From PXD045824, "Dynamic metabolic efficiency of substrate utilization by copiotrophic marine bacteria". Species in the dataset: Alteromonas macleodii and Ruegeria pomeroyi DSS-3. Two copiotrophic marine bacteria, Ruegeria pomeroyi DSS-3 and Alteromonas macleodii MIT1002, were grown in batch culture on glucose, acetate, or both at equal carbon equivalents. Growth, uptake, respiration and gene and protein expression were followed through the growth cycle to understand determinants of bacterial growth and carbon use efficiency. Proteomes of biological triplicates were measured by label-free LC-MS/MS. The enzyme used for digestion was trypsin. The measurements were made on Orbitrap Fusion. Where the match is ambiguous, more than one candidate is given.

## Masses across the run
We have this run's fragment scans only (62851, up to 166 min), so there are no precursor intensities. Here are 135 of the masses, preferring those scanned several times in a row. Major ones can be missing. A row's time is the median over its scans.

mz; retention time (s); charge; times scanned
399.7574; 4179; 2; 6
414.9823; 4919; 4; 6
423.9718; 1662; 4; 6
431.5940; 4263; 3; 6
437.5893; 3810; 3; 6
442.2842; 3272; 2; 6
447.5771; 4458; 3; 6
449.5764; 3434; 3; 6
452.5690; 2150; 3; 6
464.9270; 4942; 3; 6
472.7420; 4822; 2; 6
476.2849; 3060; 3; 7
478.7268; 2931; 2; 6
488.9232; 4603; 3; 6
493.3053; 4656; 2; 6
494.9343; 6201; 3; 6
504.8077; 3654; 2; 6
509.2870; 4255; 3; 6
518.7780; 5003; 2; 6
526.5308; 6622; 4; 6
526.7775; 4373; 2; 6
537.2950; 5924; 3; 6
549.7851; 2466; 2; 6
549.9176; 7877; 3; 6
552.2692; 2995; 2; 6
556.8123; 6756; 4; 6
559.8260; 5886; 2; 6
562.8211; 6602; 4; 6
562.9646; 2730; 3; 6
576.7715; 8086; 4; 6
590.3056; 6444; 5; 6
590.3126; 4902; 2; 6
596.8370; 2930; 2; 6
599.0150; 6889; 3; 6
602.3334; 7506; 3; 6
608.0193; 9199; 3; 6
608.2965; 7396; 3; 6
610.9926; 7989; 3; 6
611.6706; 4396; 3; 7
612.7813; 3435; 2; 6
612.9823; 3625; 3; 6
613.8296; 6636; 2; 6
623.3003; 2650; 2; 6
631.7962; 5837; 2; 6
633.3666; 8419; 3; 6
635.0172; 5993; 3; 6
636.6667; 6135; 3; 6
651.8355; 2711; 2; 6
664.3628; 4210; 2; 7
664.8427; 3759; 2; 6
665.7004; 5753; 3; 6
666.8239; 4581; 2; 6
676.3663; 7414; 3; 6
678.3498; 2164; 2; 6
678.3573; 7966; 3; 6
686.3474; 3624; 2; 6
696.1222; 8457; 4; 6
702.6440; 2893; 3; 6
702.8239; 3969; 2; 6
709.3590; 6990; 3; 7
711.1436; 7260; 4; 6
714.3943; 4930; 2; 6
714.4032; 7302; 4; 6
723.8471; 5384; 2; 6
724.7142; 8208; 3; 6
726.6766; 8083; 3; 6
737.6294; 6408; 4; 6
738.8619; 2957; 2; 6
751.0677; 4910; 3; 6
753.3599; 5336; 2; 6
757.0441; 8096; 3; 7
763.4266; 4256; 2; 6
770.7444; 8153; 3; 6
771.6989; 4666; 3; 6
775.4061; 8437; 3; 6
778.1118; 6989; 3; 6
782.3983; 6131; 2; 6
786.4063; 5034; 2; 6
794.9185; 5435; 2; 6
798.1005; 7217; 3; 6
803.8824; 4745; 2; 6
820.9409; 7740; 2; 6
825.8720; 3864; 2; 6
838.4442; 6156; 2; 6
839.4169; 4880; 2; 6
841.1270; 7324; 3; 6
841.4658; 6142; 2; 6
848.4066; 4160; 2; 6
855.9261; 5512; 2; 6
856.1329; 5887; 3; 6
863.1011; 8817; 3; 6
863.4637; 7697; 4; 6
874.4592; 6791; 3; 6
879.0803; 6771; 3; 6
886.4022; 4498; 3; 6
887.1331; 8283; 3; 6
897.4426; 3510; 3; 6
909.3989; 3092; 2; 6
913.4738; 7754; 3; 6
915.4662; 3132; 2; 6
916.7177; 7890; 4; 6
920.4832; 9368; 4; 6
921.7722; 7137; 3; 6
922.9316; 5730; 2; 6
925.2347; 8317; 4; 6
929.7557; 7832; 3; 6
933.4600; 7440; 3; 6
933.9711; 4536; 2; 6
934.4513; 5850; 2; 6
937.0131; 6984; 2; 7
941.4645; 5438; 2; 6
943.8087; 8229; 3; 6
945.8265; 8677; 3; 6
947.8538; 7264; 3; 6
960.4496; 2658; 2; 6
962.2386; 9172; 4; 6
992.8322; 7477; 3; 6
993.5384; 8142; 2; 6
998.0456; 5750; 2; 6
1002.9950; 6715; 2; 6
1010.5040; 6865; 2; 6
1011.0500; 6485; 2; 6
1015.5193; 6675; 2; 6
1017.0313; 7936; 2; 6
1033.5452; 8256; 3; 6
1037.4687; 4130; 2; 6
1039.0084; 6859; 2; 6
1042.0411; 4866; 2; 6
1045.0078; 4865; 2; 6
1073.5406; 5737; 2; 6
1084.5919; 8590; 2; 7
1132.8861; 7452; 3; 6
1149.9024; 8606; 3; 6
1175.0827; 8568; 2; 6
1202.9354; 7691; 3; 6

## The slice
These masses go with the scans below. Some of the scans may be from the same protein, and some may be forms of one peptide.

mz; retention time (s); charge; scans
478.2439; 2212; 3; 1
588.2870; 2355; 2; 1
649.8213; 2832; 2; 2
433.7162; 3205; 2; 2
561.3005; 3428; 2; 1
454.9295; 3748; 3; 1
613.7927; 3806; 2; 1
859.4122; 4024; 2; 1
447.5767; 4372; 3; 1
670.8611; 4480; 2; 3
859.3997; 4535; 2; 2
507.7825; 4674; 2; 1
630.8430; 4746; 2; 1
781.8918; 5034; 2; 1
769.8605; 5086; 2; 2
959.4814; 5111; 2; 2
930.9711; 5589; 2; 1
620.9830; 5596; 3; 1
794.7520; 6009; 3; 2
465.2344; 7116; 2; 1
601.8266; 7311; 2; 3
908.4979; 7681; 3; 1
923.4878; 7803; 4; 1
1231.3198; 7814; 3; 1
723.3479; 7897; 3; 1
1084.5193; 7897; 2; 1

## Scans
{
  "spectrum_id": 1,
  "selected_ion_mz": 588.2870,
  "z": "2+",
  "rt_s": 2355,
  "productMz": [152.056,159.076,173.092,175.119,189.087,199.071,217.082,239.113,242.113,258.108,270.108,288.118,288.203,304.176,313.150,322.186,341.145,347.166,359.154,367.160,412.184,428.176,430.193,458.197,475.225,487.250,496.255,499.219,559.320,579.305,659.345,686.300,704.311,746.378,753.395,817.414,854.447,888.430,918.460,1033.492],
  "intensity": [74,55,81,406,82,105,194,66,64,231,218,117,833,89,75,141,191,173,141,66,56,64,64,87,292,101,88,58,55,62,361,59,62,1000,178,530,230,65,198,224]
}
Proposed peptide: AADTASAIQGDR
Confidence in the match: confident, 99%
Assigned peaks:
* 159.08 = int(AS)
* 173.09 = int(TA)
* 175.12 = y1
* 189.09 = int(DT-CO)
* 199.07 = int(DT-H2O)
* 217.08 = int(DT)
* 258.11 = b3
* 270.11 = int(ADT-H2O)
* 288.12 = int(ADT)
* 341.15 = b4-H2O
* 347.17 = y3
* 359.15 = b4
* 412.18 = b5-H2O
* 430.19 = b5
* 458.20 = y4-NH3
* 475.23 = y4
* 499.22 = b6-H2O
* 659.35 = y6
* 746.38 = y7
* 817.41 = y8
* 918.46 = y9
* 1033.49 = y10
Further peaks fit a co-eluting peptide: ALHTGHGVDIR/2 at m/z 588.32, with y2 288.20, b3 322.19, y5 559.32, y7 753.40, y8 854.45, b9 888.43

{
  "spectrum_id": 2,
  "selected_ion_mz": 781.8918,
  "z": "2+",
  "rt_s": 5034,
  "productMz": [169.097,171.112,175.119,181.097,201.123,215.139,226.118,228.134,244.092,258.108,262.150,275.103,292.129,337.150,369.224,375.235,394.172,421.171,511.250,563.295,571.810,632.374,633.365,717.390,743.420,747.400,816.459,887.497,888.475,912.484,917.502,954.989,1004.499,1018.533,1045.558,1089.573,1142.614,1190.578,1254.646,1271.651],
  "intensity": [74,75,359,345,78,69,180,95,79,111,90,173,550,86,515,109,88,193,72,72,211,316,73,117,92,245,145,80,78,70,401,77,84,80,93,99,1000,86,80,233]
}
Proposed peptide: YQEPQGLDSGILSR
Confidence in the match: confident, 99%
Assigned peaks:
* 171.11 = int(GL)
* 175.12 = y1
* 201.12 = int(LS)
* 226.12 = int(PQ)
* 258.11 = int(QE)
* 262.15 = y2
* 275.10 = b2-NH3
* 292.13 = b2
* 375.24 = y3
* 421.17 = b3
* 511.25 = int(PQGLD)
* 563.30 = y11-NH3^2
* 571.81 = y11^2
* 632.37 = y6
* 747.40 = y7
* 917.50 = y9
* 1045.56 = y10
* 1142.61 = y11
* 1271.65 = y12

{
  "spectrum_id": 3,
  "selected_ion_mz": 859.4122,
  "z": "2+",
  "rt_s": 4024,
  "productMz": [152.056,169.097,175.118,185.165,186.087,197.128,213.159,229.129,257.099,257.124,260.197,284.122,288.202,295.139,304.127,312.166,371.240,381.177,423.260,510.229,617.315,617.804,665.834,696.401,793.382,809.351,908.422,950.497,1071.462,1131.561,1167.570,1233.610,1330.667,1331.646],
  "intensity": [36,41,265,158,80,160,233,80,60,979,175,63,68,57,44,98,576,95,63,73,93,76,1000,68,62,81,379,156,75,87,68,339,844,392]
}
Proposed peptide: AGQMPPADEQGNVYLK
Confidence in the match: fairly confident, 90%
Assigned peaks:
* 169.10 = int(PA)
* 186.09 = int(GQ)
* 229.13 = a3
* 257.12 = b3
* 260.20 = y2
* 284.12 = int(PAD)
* 381.18 = int(PPAD)
* 423.26 = y3
* 617.32 = y11^2
* 665.83 = y12^2
* 950.50 = y8
* 1233.61 = y11
* 1330.67 = y12

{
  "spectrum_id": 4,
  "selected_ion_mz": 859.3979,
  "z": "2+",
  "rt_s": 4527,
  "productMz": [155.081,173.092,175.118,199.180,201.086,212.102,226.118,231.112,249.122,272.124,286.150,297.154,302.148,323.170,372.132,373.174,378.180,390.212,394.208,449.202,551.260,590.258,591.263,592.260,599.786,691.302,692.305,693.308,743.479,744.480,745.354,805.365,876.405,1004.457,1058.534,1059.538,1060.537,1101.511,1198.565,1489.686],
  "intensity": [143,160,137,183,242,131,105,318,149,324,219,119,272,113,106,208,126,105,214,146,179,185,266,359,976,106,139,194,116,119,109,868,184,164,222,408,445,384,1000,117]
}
Proposed peptide: FTAEAPPGAAPGTC[+57.0215]WGK
Confidence in the match: fairly confident, 90%
Assigned peaks:
* 155.08 = int(PG)
* 173.09 = int(TA)
* 201.09 = int(AE)
* 226.12 = int(PGA)
* 231.11 = b2-H2O
* 249.12 = b2
* 272.12 = int(AEA)
* 297.15 = int(PGAA)
* 302.15 = b3-H2O
* 323.17 = int(APPG)
* 390.21 = y3
* 394.21 = int(PPGAA)
* 449.20 = b4
* 551.26 = y11^2
* 599.79 = y12^2
* 805.37 = y7
* 876.41 = y8
* 1004.46 = y10
* 1101.51 = y11
* 1198.57 = y12

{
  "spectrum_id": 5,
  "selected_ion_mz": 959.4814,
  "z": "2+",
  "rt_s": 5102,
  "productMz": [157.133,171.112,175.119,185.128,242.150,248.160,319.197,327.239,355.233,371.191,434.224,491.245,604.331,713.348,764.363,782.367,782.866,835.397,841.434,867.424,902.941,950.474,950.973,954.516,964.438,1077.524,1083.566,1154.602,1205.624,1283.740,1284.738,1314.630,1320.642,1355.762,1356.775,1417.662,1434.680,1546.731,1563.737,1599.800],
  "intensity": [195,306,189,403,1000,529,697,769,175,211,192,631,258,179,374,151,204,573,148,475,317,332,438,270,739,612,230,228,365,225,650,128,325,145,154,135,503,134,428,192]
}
Proposed peptide: LAGIENDKLEAC[+57.0215]LGDATK
Confidence in the match: confident, 99%
Assigned peaks:
* 157.13 = a2
* 171.11 = int(GI)
* 185.13 = b2
* 242.15 = b3
* 248.16 = y2
* 319.20 = y3
* 327.24 = a4
* 355.23 = b4
* 371.19 = int(AGIE)
* 434.22 = y4
* 491.25 = y5
* 604.33 = y6
* 713.35 = b7
* 764.36 = y7
* 782.37 = y14^2
* 782.87 = y14^2+i
* 835.40 = y8
* 841.43 = b8
* 867.42 = y16^2
* 902.94 = y17^2
* 950.47 = p-H2O^2
* 950.97 = p-NH3^2
* 954.52 = b9
* 964.44 = y9
* 1077.52 = y10
* 1083.57 = b10
* 1154.60 = b11
* 1205.62 = y11
* 1314.63 = b12
* 1320.64 = y12
* 1417.66 = y13-NH3
* 1434.68 = y13
* 1563.74 = y14

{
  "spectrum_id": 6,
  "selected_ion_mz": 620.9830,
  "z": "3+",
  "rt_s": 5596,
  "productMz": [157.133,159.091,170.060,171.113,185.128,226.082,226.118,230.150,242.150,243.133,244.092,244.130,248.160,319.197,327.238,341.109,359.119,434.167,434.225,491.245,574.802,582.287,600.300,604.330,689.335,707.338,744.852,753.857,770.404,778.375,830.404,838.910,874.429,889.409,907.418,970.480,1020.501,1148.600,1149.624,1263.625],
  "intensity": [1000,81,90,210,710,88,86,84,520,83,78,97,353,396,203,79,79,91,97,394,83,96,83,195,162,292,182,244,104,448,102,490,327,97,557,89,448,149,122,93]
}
Compared with scan 5, this peptide measures about 57.02 Da lighter. Recurring here: that scan's b2, b3, y2, y3, y4, y5 and y6. Shifted by that mass: that scan's y7 to 707.34, y8 to 778.38, y9 to 907.42, y10 to 1020.50, y11 to 1148.60.
Proposed peptide: LAGIENDKLEACLGDATK
Confidence in the match: confident, 99%
Assigned peaks:
* 157.13 = a2
* 171.11 = int(GI)
* 185.13 = b2
* 226.08 = int(EN-H2O)
* 230.15 = y2-H2O
* 242.15 = b3
* 243.13 = int(IE)
* 244.09 = int(EN)
* 244.13 = int(DK)
* 248.16 = y2
* 319.20 = y3
* 341.11 = int(END-H2O)
* 359.12 = int(END)
* 434.23 = y4
* 491.25 = y5
* 574.80 = y11^2
* 604.33 = y6
* 689.34 = y13^2
* 707.34 = y7
* 744.85 = y14-H2O^2
* 753.86 = y14^2
* 778.38 = y8
* 830.40 = y16-NH3^2
* 838.91 = y16^2
* 874.43 = y17^2
* 889.41 = y9-H2O
* 907.42 = y9
* 1020.50 = y10
* 1148.60 = y11
* 1263.63 = y12

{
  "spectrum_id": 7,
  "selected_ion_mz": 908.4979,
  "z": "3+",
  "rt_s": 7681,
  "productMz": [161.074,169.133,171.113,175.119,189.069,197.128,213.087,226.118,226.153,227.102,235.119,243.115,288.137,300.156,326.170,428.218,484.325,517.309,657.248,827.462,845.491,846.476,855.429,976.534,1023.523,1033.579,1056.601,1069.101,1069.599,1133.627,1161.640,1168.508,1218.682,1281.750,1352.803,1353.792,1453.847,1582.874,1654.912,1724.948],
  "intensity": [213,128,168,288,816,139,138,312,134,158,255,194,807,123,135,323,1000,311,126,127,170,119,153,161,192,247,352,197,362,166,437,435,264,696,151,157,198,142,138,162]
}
Proposed peptide: no reliable match
Part of the spectrum fits: GMVLGQALDIAAETAPKPLTLDQITR/3 at m/z 908.16, with y1 175.12, b2 189.07, b3 288.14, y4 517.31, y9 1056.60, y11 1281.75, y14 1582.87, y16 1724.95

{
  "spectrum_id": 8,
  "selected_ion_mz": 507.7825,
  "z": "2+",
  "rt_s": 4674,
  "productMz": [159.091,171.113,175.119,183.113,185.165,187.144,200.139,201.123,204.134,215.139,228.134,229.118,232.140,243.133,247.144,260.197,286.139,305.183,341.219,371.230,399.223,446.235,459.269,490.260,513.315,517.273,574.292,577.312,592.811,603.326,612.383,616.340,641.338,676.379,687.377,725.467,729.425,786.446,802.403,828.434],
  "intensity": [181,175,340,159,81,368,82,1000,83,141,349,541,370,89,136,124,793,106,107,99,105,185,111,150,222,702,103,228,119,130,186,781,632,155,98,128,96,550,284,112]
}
Proposed peptide: DLGLVAVDRG
Confidence in the match: confident, 99%
Assigned peaks:
* 171.11 = int(LG)
* 201.12 = a2
* 229.12 = b2
* 232.14 = y2
* 286.14 = b3
* 341.22 = int(GLVA)
* 371.23 = a4
* 399.22 = b4
* 446.24 = y4
* 517.27 = y5
* 616.34 = y6
* 729.43 = y7
* 786.45 = y8

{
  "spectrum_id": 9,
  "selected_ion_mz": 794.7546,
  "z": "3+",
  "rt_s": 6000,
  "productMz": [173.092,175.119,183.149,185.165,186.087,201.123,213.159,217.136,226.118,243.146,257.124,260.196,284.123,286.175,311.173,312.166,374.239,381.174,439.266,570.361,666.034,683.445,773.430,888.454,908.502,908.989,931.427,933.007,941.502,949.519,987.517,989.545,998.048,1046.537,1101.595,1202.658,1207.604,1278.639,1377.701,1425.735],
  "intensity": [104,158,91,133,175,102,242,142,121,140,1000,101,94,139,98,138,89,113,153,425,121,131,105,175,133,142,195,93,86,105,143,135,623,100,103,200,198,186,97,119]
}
Relative to scan 3, this peptide measures about 664.43 Da heavier. The peaks in common include that scan's b3. Moved by the same mass, divided by the ion's charge: scan 3's y11^2 to 949.52 (y17^2 here), y12^2 to 998.05 (y18^2 here).
Proposed peptide: AGQMPPADEQGNVYLKLPVNKL
Confidence in the match: fairly confident, 90%
Assigned peaks:
* 257.12 = b3
* 260.20 = y2
* 284.12 = int(PAD)
* 311.17 = int(PVN)
* 374.24 = y3
* 381.17 = int(PPAD)
* 439.27 = int(PVNK)
* 570.36 = y5
* 683.45 = y6
* 949.52 = y17^2
* 998.05 = y18^2

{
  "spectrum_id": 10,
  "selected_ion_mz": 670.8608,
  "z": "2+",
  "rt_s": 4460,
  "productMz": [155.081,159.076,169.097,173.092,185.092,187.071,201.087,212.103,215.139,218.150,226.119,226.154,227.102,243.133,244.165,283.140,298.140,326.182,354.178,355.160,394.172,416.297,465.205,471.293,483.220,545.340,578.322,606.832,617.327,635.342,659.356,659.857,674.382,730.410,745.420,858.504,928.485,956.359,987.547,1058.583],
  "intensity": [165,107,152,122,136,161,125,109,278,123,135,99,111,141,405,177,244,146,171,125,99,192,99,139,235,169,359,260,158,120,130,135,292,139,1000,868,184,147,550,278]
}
Proposed peptide: AGGPAEIAEELRK
Confidence in the match: confident, 99%
Assigned peaks:
* 155.08 = int(GP)
* 169.10 = int(PA)
* 173.09 = int(AE-CO)
* 201.09 = int(AE)
* 212.10 = int(GGP)
* 215.14 = int(EI-CO)
* 226.12 = int(GPA)
* 243.13 = int(EI)
* 283.14 = b4
* 298.14 = int(PAE)
* 326.18 = a5
* 354.18 = b5
* 355.16 = int(GPAE)
* 416.30 = y3
* 465.21 = b6-H2O
* 483.22 = b6
* 545.34 = y4
* 578.32 = y10^2
* 606.83 = y11^2
* 635.34 = y12^2
* 674.38 = y5
* 745.42 = y6
* 858.50 = y7
* 987.55 = y8
* 1058.58 = y9

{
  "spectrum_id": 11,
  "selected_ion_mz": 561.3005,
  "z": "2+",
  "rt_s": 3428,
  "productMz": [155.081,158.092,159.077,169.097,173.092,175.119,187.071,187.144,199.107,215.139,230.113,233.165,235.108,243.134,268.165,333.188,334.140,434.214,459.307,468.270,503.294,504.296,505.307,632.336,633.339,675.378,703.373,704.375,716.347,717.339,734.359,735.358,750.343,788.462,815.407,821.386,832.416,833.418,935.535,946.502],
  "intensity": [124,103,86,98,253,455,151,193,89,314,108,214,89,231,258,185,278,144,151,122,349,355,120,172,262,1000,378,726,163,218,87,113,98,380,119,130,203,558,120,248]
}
Proposed peptide: ADFIDTGKVR
Confidence in the match: confident, 99%
Assigned peaks:
* 158.09 = y1-NH3
* 159.08 = a2
* 175.12 = y1
* 187.07 = b2
* 334.14 = b3
* 459.31 = y4
* 468.27 = y8^2
* 675.38 = y6
* 788.46 = y7
* 935.54 = y8

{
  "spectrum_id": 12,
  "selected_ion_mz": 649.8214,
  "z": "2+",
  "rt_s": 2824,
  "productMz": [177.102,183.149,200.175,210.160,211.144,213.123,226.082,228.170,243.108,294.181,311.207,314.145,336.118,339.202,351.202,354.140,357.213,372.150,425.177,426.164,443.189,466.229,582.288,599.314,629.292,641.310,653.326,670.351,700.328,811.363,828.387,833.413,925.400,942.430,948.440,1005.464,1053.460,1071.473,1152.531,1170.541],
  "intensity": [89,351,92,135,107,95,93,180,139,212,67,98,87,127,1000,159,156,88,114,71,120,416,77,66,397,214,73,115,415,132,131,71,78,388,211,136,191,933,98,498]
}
Proposed peptide: KVENQAYDGFK
Confidence in the match: confident, 99%
Assigned peaks:
* 200.18 = a2
* 210.16 = b2-H2O
* 211.14 = b2-NH3
* 228.17 = b2
* 243.11 = int(NQ)
* 294.18 = y2
* 314.15 = int(NQA)
* 336.12 = int(YDG)
* 339.20 = b3-H2O
* 351.20 = y3
* 354.14 = int(ENQ-H2O)
* 357.21 = b3
* 372.15 = int(ENQ)
* 443.19 = int(ENQA)
* 466.23 = y4
* 582.29 = b5-NH3
* 599.31 = b5
* 629.29 = y5
* 641.31 = p-NH3^2
* 653.33 = b6-NH3
* 670.35 = b6
* 700.33 = y6
* 811.36 = y7-NH3
* 828.39 = y7
* 833.41 = b7
* 925.40 = y8-NH3
* 942.43 = y8
* 948.44 = b8
* 1005.46 = b9
* 1053.46 = y9-H2O
* 1071.47 = y9
* 1152.53 = b10
* 1170.54 = y10

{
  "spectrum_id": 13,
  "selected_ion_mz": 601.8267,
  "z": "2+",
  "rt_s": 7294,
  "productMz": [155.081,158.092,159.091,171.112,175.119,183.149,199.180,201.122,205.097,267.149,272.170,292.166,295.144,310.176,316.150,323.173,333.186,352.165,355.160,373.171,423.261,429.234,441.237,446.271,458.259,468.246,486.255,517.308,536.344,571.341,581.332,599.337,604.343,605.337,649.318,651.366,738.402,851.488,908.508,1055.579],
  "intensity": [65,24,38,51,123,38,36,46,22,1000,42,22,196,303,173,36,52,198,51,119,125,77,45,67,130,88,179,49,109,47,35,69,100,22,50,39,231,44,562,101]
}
Proposed peptide: FFGISDLIYK
Confidence in the match: confident, 99%
Assigned peaks:
* 171.11 = int(GI)
* 201.12 = int(IS)
* 205.10 = int(FG)
* 267.15 = a2
* 292.17 = y2-H2O
* 295.14 = b2
* 310.18 = y2
* 316.15 = int(ISD)
* 352.17 = b3
* 373.17 = int(GISD)
* 423.26 = y3
* 429.23 = int(ISDL)
* 536.34 = y4
* 651.37 = y5
* 738.40 = y6
* 851.49 = y7
* 908.51 = y8
* 1055.58 = y9

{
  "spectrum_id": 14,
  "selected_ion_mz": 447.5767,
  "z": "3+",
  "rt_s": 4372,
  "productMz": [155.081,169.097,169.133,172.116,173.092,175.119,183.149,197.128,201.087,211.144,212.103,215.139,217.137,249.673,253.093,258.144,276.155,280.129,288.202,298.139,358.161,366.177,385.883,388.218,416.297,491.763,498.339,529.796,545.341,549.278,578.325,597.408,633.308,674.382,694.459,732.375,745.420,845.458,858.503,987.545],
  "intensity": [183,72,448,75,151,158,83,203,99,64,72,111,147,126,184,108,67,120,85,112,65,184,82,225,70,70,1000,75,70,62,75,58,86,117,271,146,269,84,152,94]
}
The same neutral mass as scan 10, at another charge. Shared peaks include scan 10's y3, y4, y5, y6, y7, y8 and y10^2.
Proposed peptide: AGGPAEIAEELRK
Confidence in the match: confident, 99%
Assigned peaks:
* 385.88 = y10^3
* 416.30 = y3
* 529.80 = y9^2
* 545.34 = y4
* 578.33 = y10^2
* 674.38 = y5
* 745.42 = y6
* 858.50 = y7
* 987.55 = y8

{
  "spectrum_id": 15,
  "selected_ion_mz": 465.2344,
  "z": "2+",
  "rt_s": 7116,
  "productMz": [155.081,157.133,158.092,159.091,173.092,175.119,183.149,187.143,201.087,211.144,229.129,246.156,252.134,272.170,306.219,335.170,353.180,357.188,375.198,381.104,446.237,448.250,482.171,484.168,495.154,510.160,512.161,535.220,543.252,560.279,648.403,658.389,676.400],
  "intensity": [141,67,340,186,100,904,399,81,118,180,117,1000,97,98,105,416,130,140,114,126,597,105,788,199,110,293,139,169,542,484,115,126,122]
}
Proposed peptide: EVASPAEAR
Confidence in the match: tentative, 40%
Assigned peaks:
* 158.09 = y1-NH3
* 175.12 = y1
* 229.13 = y2-NH3
* 246.16 = y2
* 357.19 = y3-H2O
* 375.20 = y3
* 446.24 = y4

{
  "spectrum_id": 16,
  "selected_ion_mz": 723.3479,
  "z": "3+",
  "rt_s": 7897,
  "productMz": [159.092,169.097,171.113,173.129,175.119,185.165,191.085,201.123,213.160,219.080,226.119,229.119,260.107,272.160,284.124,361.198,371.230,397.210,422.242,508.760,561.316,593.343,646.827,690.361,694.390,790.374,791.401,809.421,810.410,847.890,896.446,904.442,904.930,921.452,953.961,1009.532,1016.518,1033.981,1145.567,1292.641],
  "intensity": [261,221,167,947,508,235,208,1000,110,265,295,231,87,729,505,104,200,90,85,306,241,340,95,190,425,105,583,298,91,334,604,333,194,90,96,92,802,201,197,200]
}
Proposed peptide: SMVGWSDLPADLSDTGFLTR
Confidence in the match: fairly confident, 90%
Assigned peaks:
* 159.09 = immonium W
* 175.12 = y1
* 191.09 = a2
* 219.08 = b2
* 284.12 = int(PAD)
* 397.21 = int(DLPA)
* 593.34 = y5
* 646.83 = y12^2
* 694.39 = y6
* 791.40 = y7-H2O
* 809.42 = y7
* 896.45 = y8
* 1009.53 = y9
* 1292.64 = y12

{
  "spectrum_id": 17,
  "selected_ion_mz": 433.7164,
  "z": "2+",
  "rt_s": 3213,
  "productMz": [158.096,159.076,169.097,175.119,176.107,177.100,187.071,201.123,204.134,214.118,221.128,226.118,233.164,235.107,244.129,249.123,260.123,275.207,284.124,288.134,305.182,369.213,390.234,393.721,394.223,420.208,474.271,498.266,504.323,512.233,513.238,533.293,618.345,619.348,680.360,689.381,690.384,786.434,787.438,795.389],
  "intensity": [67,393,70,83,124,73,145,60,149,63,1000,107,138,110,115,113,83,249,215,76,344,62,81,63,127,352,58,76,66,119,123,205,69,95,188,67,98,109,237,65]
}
Compared with scan 11, this peptide measures about 255.17 Da lighter. The peaks in common include that scan's b2. Shifted by that mass: scan 11's y4 to 204.13 (y2 here), y6 to 420.21 (y4 here), y7 to 533.29 (y5 here), y8 to 680.36 (y6 here).
Proposed peptide: ADFIDTGK
Confidence in the match: confident, 99%
Assigned peaks:
* 159.08 = a2
* 187.07 = b2
* 204.13 = y2
* 305.18 = y3
* 420.21 = y4
* 533.29 = y5
* 680.36 = y6
* 795.39 = y7

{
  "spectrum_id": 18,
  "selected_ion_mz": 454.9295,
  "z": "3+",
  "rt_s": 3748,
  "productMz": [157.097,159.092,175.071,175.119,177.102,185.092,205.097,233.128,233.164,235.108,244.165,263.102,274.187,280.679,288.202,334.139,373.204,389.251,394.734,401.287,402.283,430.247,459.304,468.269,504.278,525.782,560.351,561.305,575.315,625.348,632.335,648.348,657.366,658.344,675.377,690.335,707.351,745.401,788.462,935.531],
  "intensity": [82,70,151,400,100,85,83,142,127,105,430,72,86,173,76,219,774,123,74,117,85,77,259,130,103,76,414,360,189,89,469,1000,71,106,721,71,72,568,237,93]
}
Compared with scan 11, this peptide measures about 241.18 Da heavier. The peaks in common include scan 11's y1, y4, y6, y7, y8 and y8^2. Moved by the same mass: that scan's b3 to 575.32 (b5 here).
Proposed peptide: LKADFIDTGKVR
Confidence in the match: confident, 99%
Assigned peaks:
* 175.12 = y1
* 235.11 = int(DF-CO)
* 263.10 = int(DF)
* 274.19 = y2
* 280.68 = y5^2
* 334.14 = int(ADF)
* 394.73 = y7^2
* 402.28 = y3
* 459.30 = y4
* 468.27 = y8^2
* 525.78 = y9^2
* 560.35 = y5
* 561.31 = y10^2
* 575.32 = b5
* 625.35 = y11^2
* 657.37 = y6-H2O
* 675.38 = y6
* 788.46 = y7
* 935.53 = y8

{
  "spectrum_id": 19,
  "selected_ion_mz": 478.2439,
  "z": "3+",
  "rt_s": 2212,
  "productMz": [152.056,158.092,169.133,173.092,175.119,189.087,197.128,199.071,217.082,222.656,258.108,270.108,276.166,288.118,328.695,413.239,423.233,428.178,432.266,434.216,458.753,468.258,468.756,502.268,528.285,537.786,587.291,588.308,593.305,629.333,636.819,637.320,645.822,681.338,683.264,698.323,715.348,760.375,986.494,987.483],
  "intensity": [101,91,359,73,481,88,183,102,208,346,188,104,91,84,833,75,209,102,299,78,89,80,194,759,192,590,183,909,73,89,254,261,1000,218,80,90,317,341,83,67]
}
Proposed peptide: AADTASAIQGDRTR
Confidence in the match: confident, 99%
Assigned peaks:
* 158.09 = y1-NH3
* 173.09 = int(TA)
* 175.12 = y1
* 189.09 = int(DT-CO)
* 199.07 = int(DT-H2O)
* 217.08 = int(DT)
* 258.11 = b3
* 270.11 = int(ADT-H2O)
* 276.17 = y2
* 288.12 = int(ADT)
* 423.23 = y7^2
* 432.27 = y3
* 458.75 = y8^2
* 502.27 = y9^2
* 537.79 = y10^2
* 587.29 = y5-NH3
* 588.31 = y11^2
* 636.82 = y12-H2O^2
* 637.32 = y12-H2O^2+i
* 645.82 = y12^2
* 681.34 = y13^2
* 715.35 = y6-NH3
* 986.49 = y9-NH3

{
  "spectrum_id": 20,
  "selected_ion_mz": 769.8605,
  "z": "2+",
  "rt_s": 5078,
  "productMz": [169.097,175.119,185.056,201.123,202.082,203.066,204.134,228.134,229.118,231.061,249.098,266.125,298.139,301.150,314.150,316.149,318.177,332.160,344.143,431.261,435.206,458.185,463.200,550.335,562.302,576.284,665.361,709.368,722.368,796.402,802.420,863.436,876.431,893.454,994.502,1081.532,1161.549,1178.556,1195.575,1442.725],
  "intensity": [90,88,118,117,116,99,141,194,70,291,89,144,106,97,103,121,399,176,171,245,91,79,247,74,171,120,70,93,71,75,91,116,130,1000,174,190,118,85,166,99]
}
Proposed peptide: DDINSTPSFMINGK
Confidence in the match: confident, 99%
Assigned peaks:
* 201.12 = int(DI-CO)
* 202.08 = int(NS)
* 203.07 = a2
* 204.13 = y2
* 228.13 = int(IN)
* 229.12 = int(DI)
* 231.06 = b2
* 301.15 = y3-NH3
* 314.15 = int(PSF-H2O)
* 316.15 = a3
* 318.18 = y3
* 332.16 = int(PSF)
* 344.14 = b3
* 431.26 = y4
* 458.19 = b4
* 463.20 = int(PSFM)
* 562.30 = y5
* 576.28 = int(PSFMI)
* 709.37 = y6
* 796.40 = y7
* 876.43 = y8-NH3
* 893.45 = y8
* 994.50 = y9
* 1081.53 = y10
* 1178.56 = y11-NH3
* 1195.58 = y11

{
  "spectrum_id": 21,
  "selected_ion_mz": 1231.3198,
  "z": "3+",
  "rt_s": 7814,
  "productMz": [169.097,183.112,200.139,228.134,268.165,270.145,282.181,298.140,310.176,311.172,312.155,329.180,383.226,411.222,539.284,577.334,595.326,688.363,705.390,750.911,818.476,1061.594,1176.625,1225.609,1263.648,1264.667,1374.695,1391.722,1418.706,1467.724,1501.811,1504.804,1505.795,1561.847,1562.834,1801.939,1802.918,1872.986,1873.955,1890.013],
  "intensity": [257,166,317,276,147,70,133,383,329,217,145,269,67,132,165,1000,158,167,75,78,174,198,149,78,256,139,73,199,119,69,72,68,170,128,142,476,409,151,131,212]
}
Proposed peptide: QVTPAIIETVTHQVMLQPAEIQSDGSVLQPAVYK via the M+1 peak
Confidence in the match: fairly confident, 90%
Assigned peaks:
* 169.10 = int(PA)
* 200.14 = a2
* 228.13 = b2
* 268.17 = int(PAV)
* 270.15 = int(TPA)
* 282.18 = int(PAI)
* 298.14 = int(PAE)
* 310.18 = y2
* 311.17 = b3-H2O
* 312.16 = b3-NH3
* 329.18 = b3
* 383.23 = int(TPAI)
* 411.22 = int(PAEI)
* 539.28 = int(PAEIQ)
* 577.33 = y5
* 688.36 = y6-NH3
* 705.39 = y6
* 750.91 = b14-NH3^2
* 818.48 = y7
* 1061.59 = y10
* 1176.63 = y11
* 1263.65 = y12
* 1374.70 = y13-NH3
* 1391.72 = y13
* 1504.80 = y14
* 1505.80 = y14+i
* 1801.94 = y17
* 1872.99 = b17-NH3
* 1890.01 = b17

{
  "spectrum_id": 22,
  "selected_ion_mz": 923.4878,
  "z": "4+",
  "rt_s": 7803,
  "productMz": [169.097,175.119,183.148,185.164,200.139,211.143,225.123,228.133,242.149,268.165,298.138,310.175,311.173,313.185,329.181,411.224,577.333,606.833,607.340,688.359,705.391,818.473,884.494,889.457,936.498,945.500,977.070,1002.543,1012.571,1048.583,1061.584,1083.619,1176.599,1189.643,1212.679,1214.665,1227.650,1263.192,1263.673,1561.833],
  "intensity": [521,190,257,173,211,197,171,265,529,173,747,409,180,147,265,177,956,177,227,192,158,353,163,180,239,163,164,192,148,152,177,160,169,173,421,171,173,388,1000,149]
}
Proposed peptide: QVTPAIIETVTHQVMLQPAEIQSDGSVLQPAVYK
Confidence in the match: fairly confident, 90%
Assigned peaks:
* 169.10 = int(PA)
* 200.14 = a2
* 228.13 = b2
* 242.15 = int(LQ)
* 268.17 = int(PAV)
* 298.14 = int(PAE)
* 310.18 = y2
* 311.17 = b3-H2O
* 329.18 = b3
* 411.22 = int(PAEI)
* 577.33 = y5
* 688.36 = y6-NH3
* 705.39 = y6
* 818.47 = y7
* 936.50 = b9-NH3
* 945.50 = b17^2

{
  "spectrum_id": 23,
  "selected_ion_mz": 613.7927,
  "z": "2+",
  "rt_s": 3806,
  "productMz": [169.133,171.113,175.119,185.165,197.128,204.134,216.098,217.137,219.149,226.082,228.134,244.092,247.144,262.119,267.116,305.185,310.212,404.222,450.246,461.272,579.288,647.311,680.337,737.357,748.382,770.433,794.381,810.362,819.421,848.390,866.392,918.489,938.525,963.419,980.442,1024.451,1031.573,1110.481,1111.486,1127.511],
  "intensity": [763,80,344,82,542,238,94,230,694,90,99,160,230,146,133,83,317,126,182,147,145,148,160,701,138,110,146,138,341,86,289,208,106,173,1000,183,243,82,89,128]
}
Proposed peptide: VFNEGTEFQR
Confidence in the match: confident, 99%
Assigned peaks:
* 175.12 = y1
* 216.10 = int(NE-CO)
* 219.15 = a2
* 226.08 = int(NE-H2O)
* 244.09 = int(NE)
* 247.14 = b2
* 262.12 = int(FN)
* 450.25 = y3
* 579.29 = y4
* 680.34 = y5
* 737.36 = y6
* 848.39 = y7-H2O
* 866.39 = y7
* 963.42 = y8-NH3
* 980.44 = y8
* 1110.48 = y9-NH3
* 1111.49 = y9-NH3+i
* 1127.51 = y9

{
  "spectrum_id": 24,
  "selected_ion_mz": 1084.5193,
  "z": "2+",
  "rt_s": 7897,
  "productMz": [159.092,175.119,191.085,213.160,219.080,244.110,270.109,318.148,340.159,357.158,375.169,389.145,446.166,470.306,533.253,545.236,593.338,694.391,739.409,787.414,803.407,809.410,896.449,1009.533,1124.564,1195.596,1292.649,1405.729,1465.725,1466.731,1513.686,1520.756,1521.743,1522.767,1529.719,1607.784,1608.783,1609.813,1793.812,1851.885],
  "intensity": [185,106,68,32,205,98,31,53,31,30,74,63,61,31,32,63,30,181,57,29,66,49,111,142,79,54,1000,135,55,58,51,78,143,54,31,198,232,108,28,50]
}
Same neutral mass as scan 16, in a different charge state and at about the same time. Recurring here: scan 16's b2, y1, y5, y6, y7, y8, y9 and y12.
Proposed peptide: SMVGWSDLPADLSDTGFLTR
Confidence in the match: confident, 99%
Assigned peaks:
* 159.09 = immonium W
* 175.12 = y1
* 191.09 = a2
* 219.08 = b2
* 244.11 = int(GW)
* 318.15 = b3
* 357.16 = b4-H2O
* 375.17 = b4
* 389.15 = int(WSD)
* 446.17 = int(GWSD)
* 593.34 = y5
* 694.39 = y6
* 809.41 = y7
* 896.45 = y8
* 1009.53 = y9
* 1124.56 = y10
* 1195.60 = y11
* 1292.65 = y12
* 1405.73 = y13
* 1520.76 = y14
* 1607.78 = y15
* 1608.78 = y15+i

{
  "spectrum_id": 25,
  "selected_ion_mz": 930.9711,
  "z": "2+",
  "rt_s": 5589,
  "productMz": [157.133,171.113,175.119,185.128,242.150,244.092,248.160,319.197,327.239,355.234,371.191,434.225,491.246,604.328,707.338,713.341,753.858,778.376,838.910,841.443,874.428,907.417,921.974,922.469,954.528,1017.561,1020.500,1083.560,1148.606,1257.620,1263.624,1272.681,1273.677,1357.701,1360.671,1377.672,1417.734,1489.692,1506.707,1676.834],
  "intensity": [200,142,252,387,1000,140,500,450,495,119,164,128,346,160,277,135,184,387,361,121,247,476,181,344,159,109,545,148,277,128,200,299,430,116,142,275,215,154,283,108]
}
Same neutral mass as scan 6, in a different charge state and at about the same time. Shared peaks include that scan's y8, y9, y10, y11, y12, y14^2, y16^2 and y17^2.
Proposed peptide: LAGIENDKLEACLGDATK
Confidence in the match: confident, 99%
Assigned peaks:
* 157.13 = a2
* 171.11 = int(GI)
* 185.13 = b2
* 242.15 = b3
* 244.09 = int(EN)
* 248.16 = y2
* 319.20 = y3
* 327.24 = a4
* 355.23 = b4
* 371.19 = int(AGIE)
* 434.23 = y4
* 491.25 = y5
* 604.33 = y6
* 707.34 = y7
* 713.34 = b7
* 753.86 = y14^2
* 778.38 = y8
* 838.91 = y16^2
* 841.44 = b8
* 874.43 = y17^2
* 907.42 = y9
* 921.97 = p-H2O^2
* 922.47 = p-NH3^2
* 954.53 = b9
* 1020.50 = y10
* 1083.56 = b10
* 1148.61 = y11
* 1257.62 = b12
* 1263.62 = y12
* 1377.67 = y13
* 1489.69 = y14-NH3
* 1506.71 = y14

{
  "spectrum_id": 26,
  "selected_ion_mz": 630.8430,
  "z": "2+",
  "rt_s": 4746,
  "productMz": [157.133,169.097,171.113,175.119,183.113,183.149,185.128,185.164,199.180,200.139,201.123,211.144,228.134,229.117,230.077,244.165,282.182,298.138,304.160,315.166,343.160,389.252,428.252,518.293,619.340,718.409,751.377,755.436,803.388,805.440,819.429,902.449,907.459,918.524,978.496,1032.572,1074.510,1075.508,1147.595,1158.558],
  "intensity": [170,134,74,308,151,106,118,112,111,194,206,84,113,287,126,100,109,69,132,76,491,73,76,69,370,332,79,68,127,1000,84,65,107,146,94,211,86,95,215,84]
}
Proposed peptide: IDNLSVTEITR
Confidence in the match: confident, 99%
Assigned peaks:
* 175.12 = y1
* 200.14 = int(NL-CO)
* 201.12 = a2
* 228.13 = int(NL)
* 229.12 = b2
* 230.08 = int(DN)
* 315.17 = a3
* 343.16 = b3
* 389.25 = y3
* 518.29 = y4
* 619.34 = y5
* 718.41 = y6
* 805.44 = y7
* 918.52 = y8
* 1032.57 = y9
* 1147.60 = y10

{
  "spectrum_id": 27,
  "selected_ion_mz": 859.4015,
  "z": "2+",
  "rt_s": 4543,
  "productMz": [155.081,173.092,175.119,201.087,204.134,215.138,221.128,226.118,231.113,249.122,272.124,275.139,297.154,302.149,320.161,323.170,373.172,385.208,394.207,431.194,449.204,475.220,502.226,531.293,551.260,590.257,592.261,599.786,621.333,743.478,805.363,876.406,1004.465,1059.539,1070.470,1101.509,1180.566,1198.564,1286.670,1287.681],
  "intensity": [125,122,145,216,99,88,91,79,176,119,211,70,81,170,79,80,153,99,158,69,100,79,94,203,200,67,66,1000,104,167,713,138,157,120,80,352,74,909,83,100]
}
Same precursor as scan 4 and at about the same time. The peaks in common include scan 4's b4, y7, y8, y10, y11, y11^2, y12 and y12^2.
Proposed peptide: FTAEAPPGAAPGTC[+57.0215]WGK
Confidence in the match: confident, 99%
Assigned peaks:
* 155.08 = int(PG)
* 173.09 = int(TA)
* 201.09 = int(AE)
* 204.13 = y2
* 221.13 = a2
* 226.12 = int(PGA)
* 231.11 = b2-H2O
* 249.12 = b2
* 272.12 = int(AEA)
* 297.15 = int(PGAA)
* 302.15 = b3-H2O
* 320.16 = b3
* 323.17 = int(APPG)
* 373.17 = int(TAEA)
* 394.21 = int(PPGAA)
* 431.19 = b4-H2O
* 449.20 = b4
* 502.23 = b5-H2O
* 551.26 = y11^2
* 599.79 = y12^2
* 805.36 = y7
* 876.41 = y8
* 1004.47 = y10
* 1101.51 = y11
* 1180.57 = y12-H2O
* 1198.56 = y12

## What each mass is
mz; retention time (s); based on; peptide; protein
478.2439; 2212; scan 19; AADTASAIQGDRTR; Phosphoglycerate mutase family protein (Q5LWD8)
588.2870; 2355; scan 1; AADTASAIQGDR; Phosphoglycerate mutase family protein (Q5LWD8)
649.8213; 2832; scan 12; KVENQAYDGFK; Thiol:disulfide interchange protein, DsbA family (Q5LMW6)
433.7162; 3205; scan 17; ADFIDTGK; Thiol:disulfide interchange protein, DsbA family (Q5LMW6)
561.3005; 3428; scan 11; ADFIDTGKVR; Thiol:disulfide interchange protein, DsbA family (Q5LMW6)
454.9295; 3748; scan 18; LKADFIDTGKVR; Thiol:disulfide interchange protein, DsbA family (Q5LMW6)
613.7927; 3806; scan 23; VFNEGTEFQR; Metallo-beta-lactamase family protein (Q5LUM3)
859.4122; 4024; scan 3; AGQMPPADEQGNVYLK; Metallo-beta-lactamase family protein (Q5LUM3)
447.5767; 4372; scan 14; AGGPAEIAEELRK; Thiol:disulfide interchange protein, DsbA family (Q5LMW6)
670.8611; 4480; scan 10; AGGPAEIAEELRK; Thiol:disulfide interchange protein, DsbA family (Q5LMW6)
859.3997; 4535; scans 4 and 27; FTAEAPPGAAPGTC[+57.0215]WGK; Lipoprotein, putative (Q5LTR4)
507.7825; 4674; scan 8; DLGLVAVDRG; Lipoprotein, putative (Q5LTR4)
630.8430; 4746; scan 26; IDNLSVTEITR; Phosphoglycerate mutase family protein (Q5LWD8)
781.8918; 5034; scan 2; YQEPQGLDSGILSR; Lipoprotein, putative (Q5LTR4)
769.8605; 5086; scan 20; DDINSTPSFMINGK; Thiol:disulfide interchange protein, DsbA family (Q5LMW6)
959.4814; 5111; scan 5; LAGIENDKLEAC[+57.0215]LGDATK; Thiol:disulfide interchange protein, DsbA family (Q5LMW6)
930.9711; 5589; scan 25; LAGIENDKLEACLGDATK; Thiol:disulfide interchange protein, DsbA family (Q5LMW6)
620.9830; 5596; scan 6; LAGIENDKLEACLGDATK; Thiol:disulfide interchange protein, DsbA family (Q5LMW6)
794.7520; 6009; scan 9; AGQMPPADEQGNVYLKLPVNKL; Metallo-beta-lactamase family protein (Q5LUM3)
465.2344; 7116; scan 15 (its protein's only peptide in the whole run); EVASPAEAR (only a guess); 3-keto-5-aminohexanoate cleavage protein (A0A9Q3ZKL6), if the peptide is right (rests on one peptide)
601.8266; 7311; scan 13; FFGISDLIYK; Thiol:disulfide interchange protein, DsbA family (Q5LMW6)
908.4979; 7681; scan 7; unknown; -
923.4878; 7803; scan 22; QVTPAIIETVTHQVMLQPAEIQSDGSVLQPAVYK; Lipoprotein, putative (Q5LTR4)
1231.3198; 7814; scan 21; QVTPAIIETVTHQVMLQPAEIQSDGSVLQPAVYK via the M+1 peak; Lipoprotein, putative (Q5LTR4)
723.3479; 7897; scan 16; SMVGWSDLPADLSDTGFLTR; Phosphoglycerate mutase family protein (Q5LWD8)
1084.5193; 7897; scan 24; SMVGWSDLPADLSDTGFLTR; Phosphoglycerate mutase family protein (Q5LWD8)

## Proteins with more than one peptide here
- Scans 1, 16, 19, 24 and 26: 4 peptides of Phosphoglycerate mutase family protein (SPO0404, Q5LWD8). These scans cover residues 16-35, 54-67 and 168-178 of its 192 residues.
- Scans 2, 4, 8, 21, 22 and 27: 4 peptides of Lipoprotein, putative (SPO1349, Q5LTR4). These scans cover residues 37-87, 148-161 and 166-175 of its 175 residues.
- Scans 3, 9 and 23: 3 peptides of Metallo-beta-lactamase family protein (SPO1030, Q5LUM3). These scans cover residues 124-133 and 284-305 of its 305 residues.
- Scans 5, 6, 10, 11, 12, 13, 14, 17, 18, 20 and 25: 8 peptides of Thiol:disulfide interchange protein, DsbA family (SPO3446, Q5LMW6). These scans cover residues 86-97, 124-133, 141-153, 157-174 and 189-213 of its 222 residues.